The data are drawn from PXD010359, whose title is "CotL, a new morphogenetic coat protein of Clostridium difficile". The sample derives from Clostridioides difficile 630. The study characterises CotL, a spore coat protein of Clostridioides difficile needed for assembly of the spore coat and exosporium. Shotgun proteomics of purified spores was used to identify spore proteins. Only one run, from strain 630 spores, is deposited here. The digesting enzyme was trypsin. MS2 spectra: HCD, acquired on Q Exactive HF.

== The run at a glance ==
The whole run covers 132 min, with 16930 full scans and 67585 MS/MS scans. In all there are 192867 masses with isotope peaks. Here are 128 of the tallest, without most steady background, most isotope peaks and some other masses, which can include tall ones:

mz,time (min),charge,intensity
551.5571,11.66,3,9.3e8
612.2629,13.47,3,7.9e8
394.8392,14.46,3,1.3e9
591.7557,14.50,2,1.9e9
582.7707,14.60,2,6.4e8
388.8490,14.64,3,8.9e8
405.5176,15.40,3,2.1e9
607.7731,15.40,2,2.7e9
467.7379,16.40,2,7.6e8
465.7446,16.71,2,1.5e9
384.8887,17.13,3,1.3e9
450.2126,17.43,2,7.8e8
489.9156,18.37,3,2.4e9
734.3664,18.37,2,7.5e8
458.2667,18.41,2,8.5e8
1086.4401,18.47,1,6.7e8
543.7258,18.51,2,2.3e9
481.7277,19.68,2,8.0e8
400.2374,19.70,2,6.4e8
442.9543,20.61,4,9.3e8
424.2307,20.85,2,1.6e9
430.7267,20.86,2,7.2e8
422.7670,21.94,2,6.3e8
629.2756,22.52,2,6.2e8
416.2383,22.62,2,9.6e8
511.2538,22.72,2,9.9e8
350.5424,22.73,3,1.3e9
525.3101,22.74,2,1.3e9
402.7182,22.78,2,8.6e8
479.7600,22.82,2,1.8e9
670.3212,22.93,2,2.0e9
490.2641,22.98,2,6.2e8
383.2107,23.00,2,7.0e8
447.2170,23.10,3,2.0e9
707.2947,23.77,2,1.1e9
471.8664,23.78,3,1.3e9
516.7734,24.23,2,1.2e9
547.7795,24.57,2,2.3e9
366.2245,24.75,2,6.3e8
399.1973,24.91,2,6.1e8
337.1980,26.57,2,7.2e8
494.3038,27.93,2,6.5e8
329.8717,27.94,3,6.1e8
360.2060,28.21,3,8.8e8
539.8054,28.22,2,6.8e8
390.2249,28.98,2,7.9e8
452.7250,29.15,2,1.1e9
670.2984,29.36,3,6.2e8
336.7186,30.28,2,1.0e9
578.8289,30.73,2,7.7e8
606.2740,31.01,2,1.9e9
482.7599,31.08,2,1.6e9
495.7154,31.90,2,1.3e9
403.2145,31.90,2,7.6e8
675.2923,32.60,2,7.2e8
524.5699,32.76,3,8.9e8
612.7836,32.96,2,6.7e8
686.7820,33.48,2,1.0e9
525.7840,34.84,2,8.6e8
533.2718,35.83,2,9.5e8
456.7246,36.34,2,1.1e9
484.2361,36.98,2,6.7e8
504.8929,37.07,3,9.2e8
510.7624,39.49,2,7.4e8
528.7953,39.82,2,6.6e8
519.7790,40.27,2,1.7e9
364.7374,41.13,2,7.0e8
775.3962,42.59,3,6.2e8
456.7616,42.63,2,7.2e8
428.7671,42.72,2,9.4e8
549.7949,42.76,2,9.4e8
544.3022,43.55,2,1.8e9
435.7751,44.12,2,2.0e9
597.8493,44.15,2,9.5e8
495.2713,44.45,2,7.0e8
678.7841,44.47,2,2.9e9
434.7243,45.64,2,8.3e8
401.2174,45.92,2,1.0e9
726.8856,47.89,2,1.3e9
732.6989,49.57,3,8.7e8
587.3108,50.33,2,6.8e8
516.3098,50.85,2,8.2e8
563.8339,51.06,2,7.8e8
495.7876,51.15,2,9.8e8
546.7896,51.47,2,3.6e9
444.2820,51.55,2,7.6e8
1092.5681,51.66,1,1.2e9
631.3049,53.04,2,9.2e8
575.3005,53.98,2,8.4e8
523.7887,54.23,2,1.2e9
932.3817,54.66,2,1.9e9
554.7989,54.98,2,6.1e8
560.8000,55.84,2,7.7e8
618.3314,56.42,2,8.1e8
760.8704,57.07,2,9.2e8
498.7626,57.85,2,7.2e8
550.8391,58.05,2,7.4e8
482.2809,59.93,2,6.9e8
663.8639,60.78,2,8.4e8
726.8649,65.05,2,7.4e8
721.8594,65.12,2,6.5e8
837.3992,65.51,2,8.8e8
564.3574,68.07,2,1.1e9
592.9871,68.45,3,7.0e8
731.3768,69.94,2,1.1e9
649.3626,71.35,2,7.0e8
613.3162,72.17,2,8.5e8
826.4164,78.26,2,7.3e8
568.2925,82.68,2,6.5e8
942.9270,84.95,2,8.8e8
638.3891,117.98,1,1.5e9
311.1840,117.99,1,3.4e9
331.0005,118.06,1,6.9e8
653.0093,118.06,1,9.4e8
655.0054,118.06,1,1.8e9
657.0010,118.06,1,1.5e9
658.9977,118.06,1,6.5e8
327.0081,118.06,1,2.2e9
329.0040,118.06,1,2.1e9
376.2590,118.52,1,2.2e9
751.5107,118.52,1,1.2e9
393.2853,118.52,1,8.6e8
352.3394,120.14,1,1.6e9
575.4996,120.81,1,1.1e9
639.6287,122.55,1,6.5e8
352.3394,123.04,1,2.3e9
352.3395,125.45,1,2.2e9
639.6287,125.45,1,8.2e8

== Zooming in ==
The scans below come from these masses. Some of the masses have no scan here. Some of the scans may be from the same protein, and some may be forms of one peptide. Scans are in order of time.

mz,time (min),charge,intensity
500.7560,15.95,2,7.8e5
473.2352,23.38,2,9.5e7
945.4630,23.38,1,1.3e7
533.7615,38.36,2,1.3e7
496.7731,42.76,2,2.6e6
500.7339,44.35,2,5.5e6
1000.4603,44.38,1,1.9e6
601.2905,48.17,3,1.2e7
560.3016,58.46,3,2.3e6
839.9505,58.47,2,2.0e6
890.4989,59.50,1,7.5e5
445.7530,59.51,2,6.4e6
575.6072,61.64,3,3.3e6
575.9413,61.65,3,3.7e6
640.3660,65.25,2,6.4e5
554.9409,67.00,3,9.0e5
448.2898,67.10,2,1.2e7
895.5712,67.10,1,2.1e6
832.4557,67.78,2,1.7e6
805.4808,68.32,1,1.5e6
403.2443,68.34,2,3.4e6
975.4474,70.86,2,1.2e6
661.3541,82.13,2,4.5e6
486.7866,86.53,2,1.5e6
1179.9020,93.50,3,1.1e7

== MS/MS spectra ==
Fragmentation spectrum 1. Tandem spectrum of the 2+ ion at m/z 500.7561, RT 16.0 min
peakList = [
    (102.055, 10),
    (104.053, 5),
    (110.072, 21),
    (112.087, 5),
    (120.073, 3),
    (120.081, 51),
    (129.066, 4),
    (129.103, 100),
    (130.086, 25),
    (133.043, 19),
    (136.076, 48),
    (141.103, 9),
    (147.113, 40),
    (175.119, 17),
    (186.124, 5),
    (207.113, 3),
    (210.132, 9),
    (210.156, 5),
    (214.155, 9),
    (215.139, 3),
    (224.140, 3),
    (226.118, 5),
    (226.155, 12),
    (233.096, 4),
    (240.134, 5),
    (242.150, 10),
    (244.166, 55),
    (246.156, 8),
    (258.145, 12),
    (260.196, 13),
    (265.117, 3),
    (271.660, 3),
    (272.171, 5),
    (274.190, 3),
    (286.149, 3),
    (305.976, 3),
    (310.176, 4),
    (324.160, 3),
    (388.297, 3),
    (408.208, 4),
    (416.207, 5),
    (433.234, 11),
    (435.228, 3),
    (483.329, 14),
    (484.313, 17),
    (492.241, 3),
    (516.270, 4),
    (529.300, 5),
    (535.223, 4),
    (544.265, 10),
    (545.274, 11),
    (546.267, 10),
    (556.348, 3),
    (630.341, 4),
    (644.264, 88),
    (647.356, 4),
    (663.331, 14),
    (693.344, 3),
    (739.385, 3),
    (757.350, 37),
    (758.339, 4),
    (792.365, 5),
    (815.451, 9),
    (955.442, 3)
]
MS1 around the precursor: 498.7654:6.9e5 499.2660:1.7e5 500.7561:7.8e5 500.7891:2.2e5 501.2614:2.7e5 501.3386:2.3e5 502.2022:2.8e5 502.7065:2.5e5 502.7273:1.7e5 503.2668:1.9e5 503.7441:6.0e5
Marked peaks:
a1+: 102.055
imm. R-NH3: 112.087
y1-H2O+: 129.103
y1-NH3+: 130.086
y1+: 147.113
y2-H2O+: 226.155
y2+: 244.166
b2+: 286.149
parent-NH3++: 492.241
b5+: 644.264
b6+: 757.350
First choice: ERNEDIPK
Assignment confidence: moderate, 75%
Also possible: other (very low, 25%)
From: Esterase (CD630_22040, Q185Z5), if the peptide is right

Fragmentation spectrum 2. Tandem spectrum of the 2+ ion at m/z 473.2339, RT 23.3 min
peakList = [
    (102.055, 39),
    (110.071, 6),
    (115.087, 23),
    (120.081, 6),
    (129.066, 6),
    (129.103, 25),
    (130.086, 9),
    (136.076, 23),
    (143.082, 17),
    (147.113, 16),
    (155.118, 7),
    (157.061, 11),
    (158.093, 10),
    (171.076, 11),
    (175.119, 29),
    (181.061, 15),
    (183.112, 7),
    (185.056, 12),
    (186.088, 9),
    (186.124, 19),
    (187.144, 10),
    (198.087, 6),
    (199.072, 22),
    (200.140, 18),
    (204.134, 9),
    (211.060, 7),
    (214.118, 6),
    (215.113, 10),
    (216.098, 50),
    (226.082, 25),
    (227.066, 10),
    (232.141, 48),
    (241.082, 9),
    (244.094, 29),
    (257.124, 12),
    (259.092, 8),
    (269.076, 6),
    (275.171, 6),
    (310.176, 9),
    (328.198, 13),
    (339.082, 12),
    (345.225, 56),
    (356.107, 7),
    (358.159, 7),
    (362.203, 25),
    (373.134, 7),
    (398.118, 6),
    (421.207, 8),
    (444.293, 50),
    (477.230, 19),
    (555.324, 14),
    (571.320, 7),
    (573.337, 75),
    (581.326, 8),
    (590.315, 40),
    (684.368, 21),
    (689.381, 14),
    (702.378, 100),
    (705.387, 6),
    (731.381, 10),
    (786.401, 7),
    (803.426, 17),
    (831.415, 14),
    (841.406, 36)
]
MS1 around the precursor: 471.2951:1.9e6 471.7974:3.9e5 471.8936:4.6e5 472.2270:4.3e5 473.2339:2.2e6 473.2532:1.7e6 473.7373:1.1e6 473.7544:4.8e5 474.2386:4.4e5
Marked peaks:
imm. E: 102.055
y1-NH3+: 158.093
y1+: 175.119
y2-NH3+: 215.113
a2+: 216.098
b2-H2O+: 226.082
b2-NH3+: 227.066
y2+: 232.141
internal-EE-H2O: 241.082
b2+: 244.094
internal-EE: 259.092
y3-NH3+: 328.198
y3+: 345.225
b3-NH3+: 356.107
internal-EEV: 358.159
b3+: 373.134
y4+: 444.293
y5-H2O+: 555.324
y5+: 573.337
y6-H2O+: 684.368
y6+: 702.378
y7+: 831.415
First choice: NEEEVIGR
Assignment confidence: very high, 99%
From: Glycosyl transferase, family 2 (CD630_33500, Q180J5)

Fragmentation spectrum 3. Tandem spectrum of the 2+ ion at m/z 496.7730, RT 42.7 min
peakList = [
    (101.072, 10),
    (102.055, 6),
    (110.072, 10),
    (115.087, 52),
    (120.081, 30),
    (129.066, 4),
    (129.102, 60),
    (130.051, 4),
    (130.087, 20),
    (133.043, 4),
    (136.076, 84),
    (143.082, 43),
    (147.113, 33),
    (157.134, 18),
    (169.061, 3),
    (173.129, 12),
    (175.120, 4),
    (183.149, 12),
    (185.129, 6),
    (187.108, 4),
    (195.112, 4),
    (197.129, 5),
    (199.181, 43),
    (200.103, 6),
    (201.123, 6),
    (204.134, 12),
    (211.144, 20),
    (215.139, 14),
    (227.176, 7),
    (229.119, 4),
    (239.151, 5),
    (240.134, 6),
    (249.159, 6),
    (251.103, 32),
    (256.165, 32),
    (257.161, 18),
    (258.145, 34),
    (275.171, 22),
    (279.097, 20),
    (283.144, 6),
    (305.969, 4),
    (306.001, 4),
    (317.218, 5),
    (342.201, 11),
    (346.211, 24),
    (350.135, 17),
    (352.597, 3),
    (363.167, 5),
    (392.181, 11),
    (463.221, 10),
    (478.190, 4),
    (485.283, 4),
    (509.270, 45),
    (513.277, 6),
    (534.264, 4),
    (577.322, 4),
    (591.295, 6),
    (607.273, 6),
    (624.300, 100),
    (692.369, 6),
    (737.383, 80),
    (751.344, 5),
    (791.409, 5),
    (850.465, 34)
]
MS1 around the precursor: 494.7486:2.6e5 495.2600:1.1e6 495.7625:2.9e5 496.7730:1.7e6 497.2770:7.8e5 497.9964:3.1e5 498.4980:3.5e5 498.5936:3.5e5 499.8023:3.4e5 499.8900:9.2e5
Marked peaks:
imm. Q: 101.072
a2+: 115.087
y1-H2O+: 129.102
y1-NH3+: 130.087
imm. Y: 136.076
b2+: 143.082
y1+: 147.113
internal-AL-CO: 157.134
internal-AL: 185.129
internal-LI-CO: 199.181
internal-AQ: 200.103
internal-ID-CO: 201.123
internal-LI: 227.176
internal-ID: 229.119
internal-DY-CO: 251.103
b3+: 256.165
y2-H2O+: 257.161
y2-NH3+: 258.145
y2+: 275.171
internal-DY: 279.097
internal-LID: 342.201
y3+: 346.211
internal-DYA: 350.135
internal-YAQ: 363.167
internal-IDY: 392.181
internal-IDYA: 463.221
internal-DYAQ: 478.190
y4+: 509.270
y5-NH3+: 607.273
y5+: 624.300
y6+: 737.383
y7+: 850.465
First choice: AALIDYAQK
Assignment confidence: very high, 99%
From: Fe-s iron-sulfur cluster assembly protein, nifu family (CD630_12800, Q18BE3)

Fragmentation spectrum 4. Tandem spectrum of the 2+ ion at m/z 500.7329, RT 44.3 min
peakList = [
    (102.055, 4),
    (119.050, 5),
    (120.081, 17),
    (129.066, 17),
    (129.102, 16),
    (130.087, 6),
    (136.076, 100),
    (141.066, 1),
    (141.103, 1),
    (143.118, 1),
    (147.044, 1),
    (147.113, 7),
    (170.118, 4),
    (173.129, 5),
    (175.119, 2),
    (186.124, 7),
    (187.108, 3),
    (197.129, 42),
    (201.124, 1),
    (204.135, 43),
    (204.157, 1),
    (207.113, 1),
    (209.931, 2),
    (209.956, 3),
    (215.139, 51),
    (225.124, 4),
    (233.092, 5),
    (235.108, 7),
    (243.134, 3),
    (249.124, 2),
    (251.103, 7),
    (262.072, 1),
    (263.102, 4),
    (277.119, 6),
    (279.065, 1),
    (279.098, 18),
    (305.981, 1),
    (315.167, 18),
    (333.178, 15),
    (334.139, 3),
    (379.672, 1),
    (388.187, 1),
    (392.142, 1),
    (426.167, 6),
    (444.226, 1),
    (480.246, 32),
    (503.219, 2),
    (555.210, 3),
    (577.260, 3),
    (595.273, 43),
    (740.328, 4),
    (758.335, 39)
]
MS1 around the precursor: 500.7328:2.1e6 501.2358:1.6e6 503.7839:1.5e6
Marked peaks:
a1+: 102.055
imm. F: 120.081
y1-H2O+: 129.102
y1-NH3+: 130.087
imm. Y: 136.076
y1+: 147.113
y2-H2O+: 186.124
y2-NH3+: 187.108
y2+: 204.135
a2+: 215.139
b2-H2O+: 225.124
internal-DF-CO: 235.108
b2+: 243.134
internal-FE-CO: 249.124
internal-YD-CO: 251.103
internal-DF: 263.102
internal-FE: 277.119
internal-YD: 279.098
y3-H2O+: 315.167
y3+: 333.178
internal-FEG: 334.139
y6++: 379.672
b3-H2O+: 388.187
internal-YDF: 426.167
y4+: 480.246
b4-H2O+: 503.219
internal-YDFE: 555.210
y5-H2O+: 577.260
y5+: 595.273
y6-H2O+: 740.328
y6+: 758.335
First choice: EIYDFEGK
Assignment confidence: very high, 99%
From: Esterase (CD630_22040, Q185Z5)

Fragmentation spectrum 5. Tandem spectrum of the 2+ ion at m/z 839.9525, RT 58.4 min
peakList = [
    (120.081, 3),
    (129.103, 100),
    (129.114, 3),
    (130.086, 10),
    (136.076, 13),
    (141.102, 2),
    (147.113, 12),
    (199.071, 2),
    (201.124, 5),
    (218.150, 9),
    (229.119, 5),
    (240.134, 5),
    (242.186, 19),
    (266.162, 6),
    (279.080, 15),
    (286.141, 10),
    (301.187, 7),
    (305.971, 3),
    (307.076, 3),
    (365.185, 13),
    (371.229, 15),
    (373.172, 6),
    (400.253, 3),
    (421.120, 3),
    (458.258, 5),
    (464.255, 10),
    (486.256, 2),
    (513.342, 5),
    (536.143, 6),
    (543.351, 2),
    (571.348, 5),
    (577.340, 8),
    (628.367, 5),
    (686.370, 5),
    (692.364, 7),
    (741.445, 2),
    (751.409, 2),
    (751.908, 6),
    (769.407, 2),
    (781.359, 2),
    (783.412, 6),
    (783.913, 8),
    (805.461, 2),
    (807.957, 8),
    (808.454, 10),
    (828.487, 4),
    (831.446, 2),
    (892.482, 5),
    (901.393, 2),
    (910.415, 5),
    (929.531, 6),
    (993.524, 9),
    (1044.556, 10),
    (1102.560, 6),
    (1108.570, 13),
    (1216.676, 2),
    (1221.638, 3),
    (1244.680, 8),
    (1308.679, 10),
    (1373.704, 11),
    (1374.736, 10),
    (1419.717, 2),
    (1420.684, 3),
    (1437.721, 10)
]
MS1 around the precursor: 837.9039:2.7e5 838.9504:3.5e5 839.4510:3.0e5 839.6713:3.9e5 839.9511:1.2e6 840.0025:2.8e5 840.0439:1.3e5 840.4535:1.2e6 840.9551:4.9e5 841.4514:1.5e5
Marked peaks:
y1-H2O+: 129.103
y1-NH3+: 130.086
y1+: 147.113
y2-NH3+: 201.124
y2+: 218.150
b2+: 242.186
y3-CH4SO+: 301.187
y3+: 365.185
b3+: 371.229
y4-CH4SO+: 400.253
b4+: 458.258
y4+: 464.255
y5-CH4SO+: 513.342
a5+: 543.351
b5+: 571.348
y5+: 577.340
y6-CH4SO+: 628.367
b6+: 686.370
y6+: 692.364
y14-CH4SO++: 751.409
b7-H2O+: 769.407
y14++: 783.412
y14++ isotope: 783.913
y7+: 805.461
parent-CH4SO++: 807.957
parent-CH4SO++ isotope: 808.454
y8-CH4SO+: 828.487
parent-NH3++: 831.446
y8+: 892.482
y9-CH4SO+: 929.531
y9+: 993.524
y10-CH4SO+: 1044.556
b10+: 1102.560
y10+: 1108.570
y11+: 1221.638
y12-CH4SO+: 1244.680
y12+: 1308.679
y13-H2O+: 1419.717
y13-NH3+: 1420.684
y13+: 1437.721
First choice: IKESLDTSIDIVM[+15.9949]AK
Assignment confidence: very high, 99%
From: Glycosyl transferase, family 2 (CD630_33500, Q180J5)

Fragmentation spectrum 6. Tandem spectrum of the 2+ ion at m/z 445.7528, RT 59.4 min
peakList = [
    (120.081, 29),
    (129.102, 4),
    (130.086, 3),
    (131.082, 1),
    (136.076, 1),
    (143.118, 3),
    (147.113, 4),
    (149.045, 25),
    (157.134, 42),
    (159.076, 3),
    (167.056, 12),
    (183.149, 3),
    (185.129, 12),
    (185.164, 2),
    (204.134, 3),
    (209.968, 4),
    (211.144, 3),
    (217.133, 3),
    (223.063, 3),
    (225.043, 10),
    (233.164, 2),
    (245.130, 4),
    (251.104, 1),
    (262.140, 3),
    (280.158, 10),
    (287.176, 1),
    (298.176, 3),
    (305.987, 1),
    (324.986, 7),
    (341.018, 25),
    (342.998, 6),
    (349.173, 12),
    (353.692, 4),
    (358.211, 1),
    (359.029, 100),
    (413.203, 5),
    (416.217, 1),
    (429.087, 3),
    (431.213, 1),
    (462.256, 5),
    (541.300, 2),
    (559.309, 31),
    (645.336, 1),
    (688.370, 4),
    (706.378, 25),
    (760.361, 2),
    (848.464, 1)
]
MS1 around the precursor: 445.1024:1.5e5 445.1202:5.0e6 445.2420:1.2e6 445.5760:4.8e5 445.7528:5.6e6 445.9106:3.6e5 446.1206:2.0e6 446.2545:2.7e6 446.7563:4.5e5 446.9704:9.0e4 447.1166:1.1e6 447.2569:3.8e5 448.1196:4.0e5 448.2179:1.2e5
Marked peaks:
imm. F: 120.081
y1-H2O+: 129.102
y1-NH3+: 130.086
y1+: 147.113
a2+: 157.134
internal-PL-CO: 183.149
b2+: 185.129
internal-PL: 211.144
internal-FP-CO: 217.133
internal-FP: 245.130
y2+: 262.140
y5++: 280.158
internal-PLS: 298.176
y3+: 349.173
y6++: 353.692
internal-IFP: 358.211
internal-PLSD: 413.203
y4+: 462.256
y5-H2O+: 541.300
y5+: 559.309
y6-H2O+: 688.370
y6+: 706.378
First choice: AIFPLSDK
Assignment confidence: very high, 99%
From: Esterase (CD630_22040, Q185Z5)

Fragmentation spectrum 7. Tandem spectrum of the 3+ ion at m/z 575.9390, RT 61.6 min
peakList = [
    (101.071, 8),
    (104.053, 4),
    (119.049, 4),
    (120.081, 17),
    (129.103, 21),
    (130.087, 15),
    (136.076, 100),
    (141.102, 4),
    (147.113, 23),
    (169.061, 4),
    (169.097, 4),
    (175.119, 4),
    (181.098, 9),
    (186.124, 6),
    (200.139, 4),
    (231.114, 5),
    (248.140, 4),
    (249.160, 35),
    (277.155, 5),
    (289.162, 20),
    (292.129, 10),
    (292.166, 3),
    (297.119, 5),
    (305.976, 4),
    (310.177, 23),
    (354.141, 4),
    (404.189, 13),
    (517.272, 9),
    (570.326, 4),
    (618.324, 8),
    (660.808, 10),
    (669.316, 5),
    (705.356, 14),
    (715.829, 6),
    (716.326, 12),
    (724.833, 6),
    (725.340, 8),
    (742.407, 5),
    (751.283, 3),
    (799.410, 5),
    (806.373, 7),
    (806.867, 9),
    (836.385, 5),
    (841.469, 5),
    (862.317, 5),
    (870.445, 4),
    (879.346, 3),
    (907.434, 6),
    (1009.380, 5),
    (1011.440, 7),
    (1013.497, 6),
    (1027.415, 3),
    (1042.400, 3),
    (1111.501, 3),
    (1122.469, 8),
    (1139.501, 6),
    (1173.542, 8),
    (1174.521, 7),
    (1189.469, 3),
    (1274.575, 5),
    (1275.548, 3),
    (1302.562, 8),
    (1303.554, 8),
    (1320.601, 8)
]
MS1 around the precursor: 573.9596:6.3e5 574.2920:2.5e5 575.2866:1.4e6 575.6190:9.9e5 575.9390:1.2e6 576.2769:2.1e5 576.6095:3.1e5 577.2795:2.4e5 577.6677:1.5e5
Marked peaks:
imm. Q: 101.071
imm. F: 120.081
y1-H2O+: 129.103
y1-NH3+: 130.087
imm. Y: 136.076
y1+: 147.113
a2+: 249.160
b2+: 277.155
internal-YQ: 292.129
y2-H2O+: 292.166
y2+: 310.177
y4+: 570.326
y10++: 660.808
y11-H2O++: 715.829
y11-NH3++: 716.326
y11++: 724.833
y11++ isotope: 725.340
y12++: 806.373
y6+: 841.469
y8+: 1013.497
y9+: 1173.542
b10+: 1302.562
y10-NH3+: 1303.554
y10+: 1320.601
First choice: IYQFC[+57.0215]GDRDFLYK with an M+1 precursor
Assignment confidence: high, 85%
Also possible: other (very low, 15%)
From: Esterase (CD630_22040, Q185Z5)

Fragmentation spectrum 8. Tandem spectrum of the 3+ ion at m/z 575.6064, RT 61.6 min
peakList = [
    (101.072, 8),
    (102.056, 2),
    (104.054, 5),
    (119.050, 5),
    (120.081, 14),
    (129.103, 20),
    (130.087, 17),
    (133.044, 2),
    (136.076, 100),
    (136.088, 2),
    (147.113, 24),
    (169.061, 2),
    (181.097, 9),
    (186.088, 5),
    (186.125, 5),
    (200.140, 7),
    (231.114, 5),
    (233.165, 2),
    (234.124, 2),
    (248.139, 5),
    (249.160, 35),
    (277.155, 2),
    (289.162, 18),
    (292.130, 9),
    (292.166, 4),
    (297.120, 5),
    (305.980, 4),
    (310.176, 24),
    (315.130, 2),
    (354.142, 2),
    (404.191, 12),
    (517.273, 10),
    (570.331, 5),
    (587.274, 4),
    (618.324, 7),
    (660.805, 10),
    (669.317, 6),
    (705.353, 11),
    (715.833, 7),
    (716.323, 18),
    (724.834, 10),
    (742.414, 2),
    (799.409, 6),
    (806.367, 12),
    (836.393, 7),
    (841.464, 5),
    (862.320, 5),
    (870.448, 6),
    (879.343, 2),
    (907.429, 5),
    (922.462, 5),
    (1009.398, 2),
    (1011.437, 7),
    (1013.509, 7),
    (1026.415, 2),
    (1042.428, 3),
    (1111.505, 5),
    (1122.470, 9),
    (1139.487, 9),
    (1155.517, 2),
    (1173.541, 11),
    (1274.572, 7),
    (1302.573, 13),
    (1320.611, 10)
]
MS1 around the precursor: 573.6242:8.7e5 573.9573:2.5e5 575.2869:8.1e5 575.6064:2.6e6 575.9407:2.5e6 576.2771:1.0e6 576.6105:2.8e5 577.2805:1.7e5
Marked peaks:
imm. Q: 101.072
imm. F: 120.081
y1-H2O+: 129.103
y1-NH3+: 130.087
imm. C(cam): 133.044
imm. Y: 136.076
y1+: 147.113
a2+: 249.160
b2+: 277.155
internal-YQ: 292.130
y2-H2O+: 292.166
y2+: 310.176
y4+: 570.331
y9++: 587.274
y10++: 660.805
y11-H2O++: 715.833
y11-NH3++: 716.323
y11++: 724.834
y12++: 806.367
y6+: 841.464
y8+: 1013.509
y9-H2O+: 1155.517
y9+: 1173.541
a10+: 1274.572
b10+: 1302.573
y10+: 1320.611
First choice: IYQFC[+57.0215]GDRDFLYK
Assignment confidence: very high, 99%
From: Esterase (CD630_22040, Q185Z5)

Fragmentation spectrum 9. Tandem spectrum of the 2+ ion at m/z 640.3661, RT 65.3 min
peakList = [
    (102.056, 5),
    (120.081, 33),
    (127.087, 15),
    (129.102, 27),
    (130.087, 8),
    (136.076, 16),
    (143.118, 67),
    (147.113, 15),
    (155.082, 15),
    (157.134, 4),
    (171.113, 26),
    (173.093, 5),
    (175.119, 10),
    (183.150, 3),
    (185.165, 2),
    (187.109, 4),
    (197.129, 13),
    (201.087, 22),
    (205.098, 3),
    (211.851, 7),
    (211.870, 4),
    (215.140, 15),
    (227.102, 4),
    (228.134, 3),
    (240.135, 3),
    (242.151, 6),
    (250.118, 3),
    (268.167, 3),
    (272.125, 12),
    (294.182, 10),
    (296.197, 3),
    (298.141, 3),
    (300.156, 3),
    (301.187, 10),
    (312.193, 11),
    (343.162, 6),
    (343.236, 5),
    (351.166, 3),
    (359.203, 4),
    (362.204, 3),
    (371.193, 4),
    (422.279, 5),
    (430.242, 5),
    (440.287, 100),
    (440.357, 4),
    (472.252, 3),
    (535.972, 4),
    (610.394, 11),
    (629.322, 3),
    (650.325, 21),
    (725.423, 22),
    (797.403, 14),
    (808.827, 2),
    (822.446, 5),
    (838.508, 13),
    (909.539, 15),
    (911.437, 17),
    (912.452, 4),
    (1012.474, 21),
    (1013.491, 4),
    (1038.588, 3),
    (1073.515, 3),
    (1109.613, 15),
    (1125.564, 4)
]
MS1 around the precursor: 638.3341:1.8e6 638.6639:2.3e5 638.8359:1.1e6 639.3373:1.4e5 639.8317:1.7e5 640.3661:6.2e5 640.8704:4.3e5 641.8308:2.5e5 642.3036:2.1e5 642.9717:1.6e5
Marked peaks:
imm. E: 102.056
y1-H2O+: 129.102
y1-NH3+: 130.087
a2+: 143.118
y1+: 147.113
b2+: 171.113
internal-AE-CO: 173.093
internal-PV: 197.129
internal-AE: 201.087
b3+: 242.151
internal-GLP: 268.167
internal-AEA: 272.125
internal-PPV: 294.182
internal-VAE: 300.156
y3+: 343.236
b4+: 371.193
y4-H2O+: 422.279
y4+: 440.287
y6+: 610.394
y7+: 725.423
b9-H2O+: 822.446
y8+: 838.508
y9+: 909.539
y10+: 1038.588
y11+: 1109.613
First choice: AVAEALDGLPPVK
Assignment confidence: very high, 99%
From: Fe-s iron-sulfur cluster assembly protein, nifu family (CD630_12800, Q18BE3)

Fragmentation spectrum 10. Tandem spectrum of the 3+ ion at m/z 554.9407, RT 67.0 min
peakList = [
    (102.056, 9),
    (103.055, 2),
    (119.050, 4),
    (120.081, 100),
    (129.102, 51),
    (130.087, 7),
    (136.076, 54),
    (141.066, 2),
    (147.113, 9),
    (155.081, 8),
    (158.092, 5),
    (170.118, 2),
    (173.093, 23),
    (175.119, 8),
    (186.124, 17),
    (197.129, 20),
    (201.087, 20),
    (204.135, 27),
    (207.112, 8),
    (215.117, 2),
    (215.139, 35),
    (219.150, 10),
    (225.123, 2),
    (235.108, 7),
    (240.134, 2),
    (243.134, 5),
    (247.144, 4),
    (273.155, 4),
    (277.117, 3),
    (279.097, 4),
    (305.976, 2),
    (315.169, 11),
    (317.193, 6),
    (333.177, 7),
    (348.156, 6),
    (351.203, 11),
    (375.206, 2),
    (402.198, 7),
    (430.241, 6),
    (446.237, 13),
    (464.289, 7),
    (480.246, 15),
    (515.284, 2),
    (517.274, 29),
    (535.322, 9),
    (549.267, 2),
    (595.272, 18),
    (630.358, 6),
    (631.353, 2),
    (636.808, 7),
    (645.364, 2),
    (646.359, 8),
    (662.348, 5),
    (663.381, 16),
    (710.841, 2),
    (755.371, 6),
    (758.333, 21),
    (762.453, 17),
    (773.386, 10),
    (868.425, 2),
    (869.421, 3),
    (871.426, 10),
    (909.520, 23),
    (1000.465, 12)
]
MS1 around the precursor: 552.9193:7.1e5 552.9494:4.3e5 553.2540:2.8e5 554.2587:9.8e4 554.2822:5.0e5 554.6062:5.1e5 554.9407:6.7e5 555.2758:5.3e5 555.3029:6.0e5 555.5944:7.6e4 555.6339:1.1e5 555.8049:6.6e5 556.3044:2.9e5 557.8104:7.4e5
Marked peaks:
a1+: 102.056
imm. F: 120.081
y1-H2O+: 129.102
y1-NH3+: 130.087
imm. Y: 136.076
y1+: 147.113
y2-H2O+: 186.124
y2+: 204.135
internal-FS-CO: 207.112
a2+: 215.139
b2-H2O+: 225.123
internal-FS: 235.108
b2+: 243.134
internal-SGK: 273.155
internal-FE: 277.117
internal-YD: 279.097
y3-H2O+: 315.169
y3+: 333.177
internal-SGKE: 402.198
y4+: 480.246
y5+: 595.272
y11++: 636.808
b6+: 662.348
y6+: 758.333
b7-H2O+: 773.386
y7+: 871.426
y8+: 1000.465
First choice: ELFSGKEIYDFEGK with an M+1 precursor
Assignment confidence: very high, 99%
From: Esterase (CD630_22040, Q185Z5)

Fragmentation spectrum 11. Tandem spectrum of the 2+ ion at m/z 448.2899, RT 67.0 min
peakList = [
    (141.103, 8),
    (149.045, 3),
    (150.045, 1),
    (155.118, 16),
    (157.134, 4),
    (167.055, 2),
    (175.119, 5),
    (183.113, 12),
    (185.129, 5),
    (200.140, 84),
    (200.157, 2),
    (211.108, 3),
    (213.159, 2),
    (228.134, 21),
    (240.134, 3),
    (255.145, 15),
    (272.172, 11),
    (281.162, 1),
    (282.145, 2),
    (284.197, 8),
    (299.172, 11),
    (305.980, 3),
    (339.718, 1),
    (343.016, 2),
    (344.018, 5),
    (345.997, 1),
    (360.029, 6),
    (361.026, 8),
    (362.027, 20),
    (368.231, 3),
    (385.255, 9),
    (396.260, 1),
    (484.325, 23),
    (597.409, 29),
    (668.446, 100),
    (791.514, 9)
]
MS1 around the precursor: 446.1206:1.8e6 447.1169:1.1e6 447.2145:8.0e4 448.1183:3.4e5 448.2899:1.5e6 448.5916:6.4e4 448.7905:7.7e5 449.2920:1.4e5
Marked peaks:
internal-IA-CO: 157.134
y1+: 175.119
internal-IA: 185.129
a2+: 200.140
b2-NH3+: 211.108
internal-LV: 213.159
b2+: 228.134
y2-NH3+: 255.145
y2+: 272.172
b3-H2O+: 281.162
b3-NH3+: 282.145
internal-ALV: 284.197
b3+: 299.172
y3-NH3+: 368.231
y3+: 385.255
y4+: 484.325
y5+: 597.409
y6+: 668.446
First choice: NIALVIPR
Assignment confidence: very high, 99%
From: Esterase (CD630_22040, Q185Z5)

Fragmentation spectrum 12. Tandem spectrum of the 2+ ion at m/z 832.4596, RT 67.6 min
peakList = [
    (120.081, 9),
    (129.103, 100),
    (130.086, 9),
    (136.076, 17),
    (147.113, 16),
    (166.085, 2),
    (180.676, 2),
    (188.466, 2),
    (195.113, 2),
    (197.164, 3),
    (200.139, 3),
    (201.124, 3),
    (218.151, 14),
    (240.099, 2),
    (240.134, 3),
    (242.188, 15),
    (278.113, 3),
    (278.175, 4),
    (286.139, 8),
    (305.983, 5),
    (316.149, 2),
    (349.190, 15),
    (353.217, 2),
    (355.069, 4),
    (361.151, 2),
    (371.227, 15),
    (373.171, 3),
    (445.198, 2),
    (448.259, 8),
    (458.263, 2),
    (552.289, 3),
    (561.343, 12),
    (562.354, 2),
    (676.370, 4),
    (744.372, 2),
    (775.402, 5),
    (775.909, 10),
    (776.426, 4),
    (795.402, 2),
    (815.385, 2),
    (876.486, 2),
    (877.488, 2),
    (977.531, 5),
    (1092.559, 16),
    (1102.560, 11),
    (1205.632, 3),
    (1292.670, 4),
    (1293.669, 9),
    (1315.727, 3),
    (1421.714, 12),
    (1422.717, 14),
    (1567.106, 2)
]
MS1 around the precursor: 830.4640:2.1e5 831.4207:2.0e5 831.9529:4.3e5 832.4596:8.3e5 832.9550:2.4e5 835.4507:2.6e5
Marked peaks:
y1-H2O+: 129.103
y1-NH3+: 130.086
y1+: 147.113
y2-H2O+: 200.139
y2-NH3+: 201.124
y2+: 218.151
b2+: 242.188
internal-SLD: 316.149
y3+: 349.190
b3-H2O+: 353.217
b3+: 371.227
y4+: 448.259
b4+: 458.263
y5+: 561.343
y6+: 676.370
y14++: 775.402
y14++ isotope: 775.909
y8+: 876.486
y8+ isotope: 877.488
y9+: 977.531
y10+: 1092.559
b10+: 1102.560
y11+: 1205.632
y12+: 1292.670
y12+ isotope: 1293.669
y13+: 1421.714
y13+ isotope: 1422.717
First choice: IKESLDTSIDIVMAK with an M+1 precursor
Assignment confidence: high, 90%
From: Glycosyl transferase, family 2 (CD630_33500, Q180J5)

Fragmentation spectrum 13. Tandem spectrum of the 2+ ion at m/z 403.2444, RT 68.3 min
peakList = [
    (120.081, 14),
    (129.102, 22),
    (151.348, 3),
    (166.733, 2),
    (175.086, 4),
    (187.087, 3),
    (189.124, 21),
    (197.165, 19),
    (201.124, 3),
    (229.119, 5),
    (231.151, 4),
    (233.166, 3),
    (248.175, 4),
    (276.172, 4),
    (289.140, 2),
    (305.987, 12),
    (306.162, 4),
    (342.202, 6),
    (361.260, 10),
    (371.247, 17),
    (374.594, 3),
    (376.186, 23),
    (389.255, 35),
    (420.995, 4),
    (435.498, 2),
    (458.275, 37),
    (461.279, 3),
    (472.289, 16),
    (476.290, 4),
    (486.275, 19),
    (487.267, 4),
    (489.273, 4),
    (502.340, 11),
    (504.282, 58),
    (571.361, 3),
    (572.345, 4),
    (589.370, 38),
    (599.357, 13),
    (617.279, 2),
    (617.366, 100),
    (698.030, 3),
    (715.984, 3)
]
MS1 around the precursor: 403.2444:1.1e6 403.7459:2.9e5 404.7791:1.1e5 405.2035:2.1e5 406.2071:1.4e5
Marked peaks:
imm. F: 120.081
y2+: 189.124
internal-ID-CO: 201.124
internal-ID: 229.119
a2+: 248.175
b2+: 276.172
internal-IDI: 342.202
a3+: 361.260
b3-H2O+: 371.247
internal-FID: 376.186
b3+: 389.255
a4+: 476.290
b4-H2O+: 486.275
internal-FIDI: 489.273
b4+: 504.282
a5+: 589.370
b5-H2O+: 599.357
b5+: 617.366
First choice: KFIDIIG
Assignment confidence: high, 90%
From: Esterase (CD630_22040, Q185Z5)

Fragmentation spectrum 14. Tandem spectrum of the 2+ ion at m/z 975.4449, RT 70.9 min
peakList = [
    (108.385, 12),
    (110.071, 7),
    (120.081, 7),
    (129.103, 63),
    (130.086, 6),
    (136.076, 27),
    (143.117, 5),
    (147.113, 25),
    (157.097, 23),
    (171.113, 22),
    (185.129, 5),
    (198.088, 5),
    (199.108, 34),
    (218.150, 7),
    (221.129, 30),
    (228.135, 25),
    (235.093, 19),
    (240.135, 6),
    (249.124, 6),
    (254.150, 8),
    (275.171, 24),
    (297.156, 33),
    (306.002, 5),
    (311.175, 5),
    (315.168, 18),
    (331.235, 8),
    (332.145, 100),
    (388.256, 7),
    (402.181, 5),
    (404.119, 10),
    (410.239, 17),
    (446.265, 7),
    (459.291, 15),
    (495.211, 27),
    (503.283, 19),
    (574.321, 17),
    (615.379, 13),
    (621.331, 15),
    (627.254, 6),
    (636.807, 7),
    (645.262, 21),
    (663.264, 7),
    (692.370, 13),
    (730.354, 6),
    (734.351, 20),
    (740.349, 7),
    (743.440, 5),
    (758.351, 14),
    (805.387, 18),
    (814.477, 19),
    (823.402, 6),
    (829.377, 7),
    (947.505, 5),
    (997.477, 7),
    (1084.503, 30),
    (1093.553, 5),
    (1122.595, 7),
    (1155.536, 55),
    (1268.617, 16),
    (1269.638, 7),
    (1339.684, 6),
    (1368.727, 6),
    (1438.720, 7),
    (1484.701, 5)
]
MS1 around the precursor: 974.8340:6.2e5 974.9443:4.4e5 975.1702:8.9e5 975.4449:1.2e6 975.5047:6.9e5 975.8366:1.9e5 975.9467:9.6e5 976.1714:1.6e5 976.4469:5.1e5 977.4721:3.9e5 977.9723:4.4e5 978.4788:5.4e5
Marked peaks:
imm. F: 120.081
y1-H2O+: 129.103
y1-NH3+: 130.086
y1+: 147.113
a2+: 221.129
b2+: 249.124
y5+: 621.331
b7-H2O+: 663.264
y6+: 692.370
y7-H2O+: 805.387
y7+: 823.402
y9+: 997.477
y10+: 1084.503
y11+: 1155.536
y12+: 1268.617
y13+: 1339.684
First choice: TFGC[+57.0215]GSAIASSSMATEMIK with an M+1 precursor
Assignment confidence: very high, 99%
From: Fe-s iron-sulfur cluster assembly protein, nifu family (CD630_12800, Q18BE3)

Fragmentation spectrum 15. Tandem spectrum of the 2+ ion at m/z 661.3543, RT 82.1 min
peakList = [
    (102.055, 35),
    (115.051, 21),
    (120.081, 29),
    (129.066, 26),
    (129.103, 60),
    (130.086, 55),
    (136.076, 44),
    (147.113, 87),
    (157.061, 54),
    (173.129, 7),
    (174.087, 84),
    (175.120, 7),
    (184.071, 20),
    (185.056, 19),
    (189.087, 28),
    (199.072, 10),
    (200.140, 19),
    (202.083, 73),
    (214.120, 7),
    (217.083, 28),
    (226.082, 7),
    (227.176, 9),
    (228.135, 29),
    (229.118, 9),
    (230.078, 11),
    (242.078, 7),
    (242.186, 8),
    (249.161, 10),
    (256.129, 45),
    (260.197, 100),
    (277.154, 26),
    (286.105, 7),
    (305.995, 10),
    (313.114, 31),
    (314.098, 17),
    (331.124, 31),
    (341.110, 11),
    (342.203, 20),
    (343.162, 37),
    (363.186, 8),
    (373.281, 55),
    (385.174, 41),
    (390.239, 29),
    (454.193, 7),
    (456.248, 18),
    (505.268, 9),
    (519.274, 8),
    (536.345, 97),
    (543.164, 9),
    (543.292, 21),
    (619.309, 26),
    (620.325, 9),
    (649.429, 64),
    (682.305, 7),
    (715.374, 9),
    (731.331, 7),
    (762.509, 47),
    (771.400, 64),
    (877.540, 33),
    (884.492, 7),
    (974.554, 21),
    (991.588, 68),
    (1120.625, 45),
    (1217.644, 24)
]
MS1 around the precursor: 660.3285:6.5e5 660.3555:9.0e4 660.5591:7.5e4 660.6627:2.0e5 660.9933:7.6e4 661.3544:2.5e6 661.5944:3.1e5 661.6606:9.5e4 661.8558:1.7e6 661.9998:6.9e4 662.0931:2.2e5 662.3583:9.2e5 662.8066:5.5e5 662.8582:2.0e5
Marked peaks:
imm. E: 102.055
y1-H2O+: 129.103
y1-NH3+: 130.086
imm. Y: 136.076
y1+: 147.113
a2+: 174.087
b2-H2O+: 184.071
b2-NH3+: 185.056
internal-SE-CO: 189.087
internal-SE-H2O: 199.072
b2+: 202.083
internal-SE: 217.083
internal-LL: 227.176
internal-DL: 229.118
internal-ND: 230.078
y2-H2O+: 242.186
internal-LY-CO: 249.161
y2+: 260.197
internal-LY: 277.154
b3-H2O+: 313.114
b3-NH3+: 314.098
b3+: 331.124
internal-DLL: 342.203
internal-NDL: 343.162
y3+: 373.281
internal-LLY: 390.239
internal-NDLL: 456.248
internal-DLLY: 505.268
y4+: 536.345
b5-NH3+: 543.164
y5+: 649.429
y6+: 762.509
y7+: 877.540
y8-NH3+: 974.554
y8+: 991.588
y9+: 1120.625
First choice: NSENDLLYILK
Assignment confidence: very high, 99%
From: Esterase (CD630_22040, Q185Z5)

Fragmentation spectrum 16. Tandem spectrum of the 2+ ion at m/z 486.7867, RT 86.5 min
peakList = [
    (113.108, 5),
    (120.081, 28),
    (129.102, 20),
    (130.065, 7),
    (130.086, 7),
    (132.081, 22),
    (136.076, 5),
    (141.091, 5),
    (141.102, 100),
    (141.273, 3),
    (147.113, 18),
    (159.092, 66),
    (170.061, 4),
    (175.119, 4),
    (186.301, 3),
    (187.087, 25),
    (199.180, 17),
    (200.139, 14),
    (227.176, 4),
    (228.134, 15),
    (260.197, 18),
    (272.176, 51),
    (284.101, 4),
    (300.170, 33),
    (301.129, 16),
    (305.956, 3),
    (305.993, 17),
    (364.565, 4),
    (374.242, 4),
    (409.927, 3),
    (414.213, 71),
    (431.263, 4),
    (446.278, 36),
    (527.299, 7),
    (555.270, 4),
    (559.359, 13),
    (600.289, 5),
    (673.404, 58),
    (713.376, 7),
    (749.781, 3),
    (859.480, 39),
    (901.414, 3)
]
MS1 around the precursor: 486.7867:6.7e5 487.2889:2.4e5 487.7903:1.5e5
Marked peaks:
y1-H2O+: 129.102
y1-NH3+: 130.086
y1+: 147.113
imm. W: 159.092
internal-NL-CO: 200.139
internal-NL: 228.134
y2+: 260.197
a2+: 272.176
b2+: 300.170
internal-WN: 301.129
b3+: 414.213
y3+: 446.278
b4+: 527.299
y4+: 559.359
internal-WNLW: 600.289
y5+: 673.404
b5+: 713.376
y6+: 859.480
First choice: LWNLWIK
Assignment confidence: very high, 99%
From: Esterase (CD630_22040, Q185Z5)

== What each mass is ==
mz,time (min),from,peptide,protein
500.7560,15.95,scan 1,ERNEDIPK (uncertain),"Esterase (Q185Z5), if the peptide is right"
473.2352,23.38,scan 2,NEEEVIGR,"Glycosyl transferase, family 2 (Q180J5)"
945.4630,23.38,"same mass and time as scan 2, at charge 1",NEEEVIGR,"Glycosyl transferase, family 2 (Q180J5)"
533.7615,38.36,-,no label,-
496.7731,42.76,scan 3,AALIDYAQK,"Fe-s iron-sulfur cluster assembly protein, nifu family (Q18BE3)"
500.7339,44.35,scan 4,EIYDFEGK,Esterase (Q185Z5)
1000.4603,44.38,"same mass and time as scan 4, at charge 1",EIYDFEGK,Esterase (Q185Z5)
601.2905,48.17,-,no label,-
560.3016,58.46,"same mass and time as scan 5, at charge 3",IKESLDTSIDIVM[+15.9949]AK,"Glycosyl transferase, family 2 (Q180J5)"
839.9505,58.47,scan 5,IKESLDTSIDIVM[+15.9949]AK,"Glycosyl transferase, family 2 (Q180J5)"
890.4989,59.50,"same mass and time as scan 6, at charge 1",AIFPLSDK,Esterase (Q185Z5)
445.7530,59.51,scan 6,AIFPLSDK,Esterase (Q185Z5)
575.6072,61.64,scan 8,IYQFC[+57.0215]GDRDFLYK,Esterase (Q185Z5)
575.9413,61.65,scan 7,IYQFC[+57.0215]GDRDFLYK with an M+1 precursor,Esterase (Q185Z5)
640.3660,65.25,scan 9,AVAEALDGLPPVK,"Fe-s iron-sulfur cluster assembly protein, nifu family (Q18BE3)"
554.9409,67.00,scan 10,ELFSGKEIYDFEGK with an M+1 precursor,Esterase (Q185Z5)
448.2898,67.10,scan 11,NIALVIPR,Esterase (Q185Z5)
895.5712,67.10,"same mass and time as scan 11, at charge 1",NIALVIPR,Esterase (Q185Z5)
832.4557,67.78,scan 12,IKESLDTSIDIVMAK with an M+1 precursor,"Glycosyl transferase, family 2 (Q180J5)"
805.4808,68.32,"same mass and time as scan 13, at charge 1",KFIDIIG,Esterase (Q185Z5)
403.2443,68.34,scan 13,KFIDIIG,Esterase (Q185Z5)
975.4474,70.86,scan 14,TFGC[+57.0215]GSAIASSSMATEMIK with an M+1 precursor,"Fe-s iron-sulfur cluster assembly protein, nifu family (Q18BE3)"
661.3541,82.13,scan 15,NSENDLLYILK,Esterase (Q185Z5)
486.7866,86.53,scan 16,LWNLWIK,Esterase (Q185Z5)
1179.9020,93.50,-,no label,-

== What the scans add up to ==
- Scans 2, 5 and 12: 2 peptides of Glycosyl transferase, family 2 (CD630_33500, Q180J5). These scans cover residues 12-19 and 98-112 of its 358 residues.
- Scans 3, 9 and 14: 3 peptides of Fe-s iron-sulfur cluster assembly protein, nifu family (CD630_12800, Q18BE3). These scans cover residues 56-74, 88-100 and 113-121 of its 146 residues.
- Scans 4, 6, 7, 8, 10, 11, 13, 15 and 16: 8 peptides of Esterase (CD630_22040, Q185Z5). These scans cover residues 30-43, 74-81, 110-117, 184-194, 206-218 and 247-260 of its 260 residues. Scan 1 may belong here too.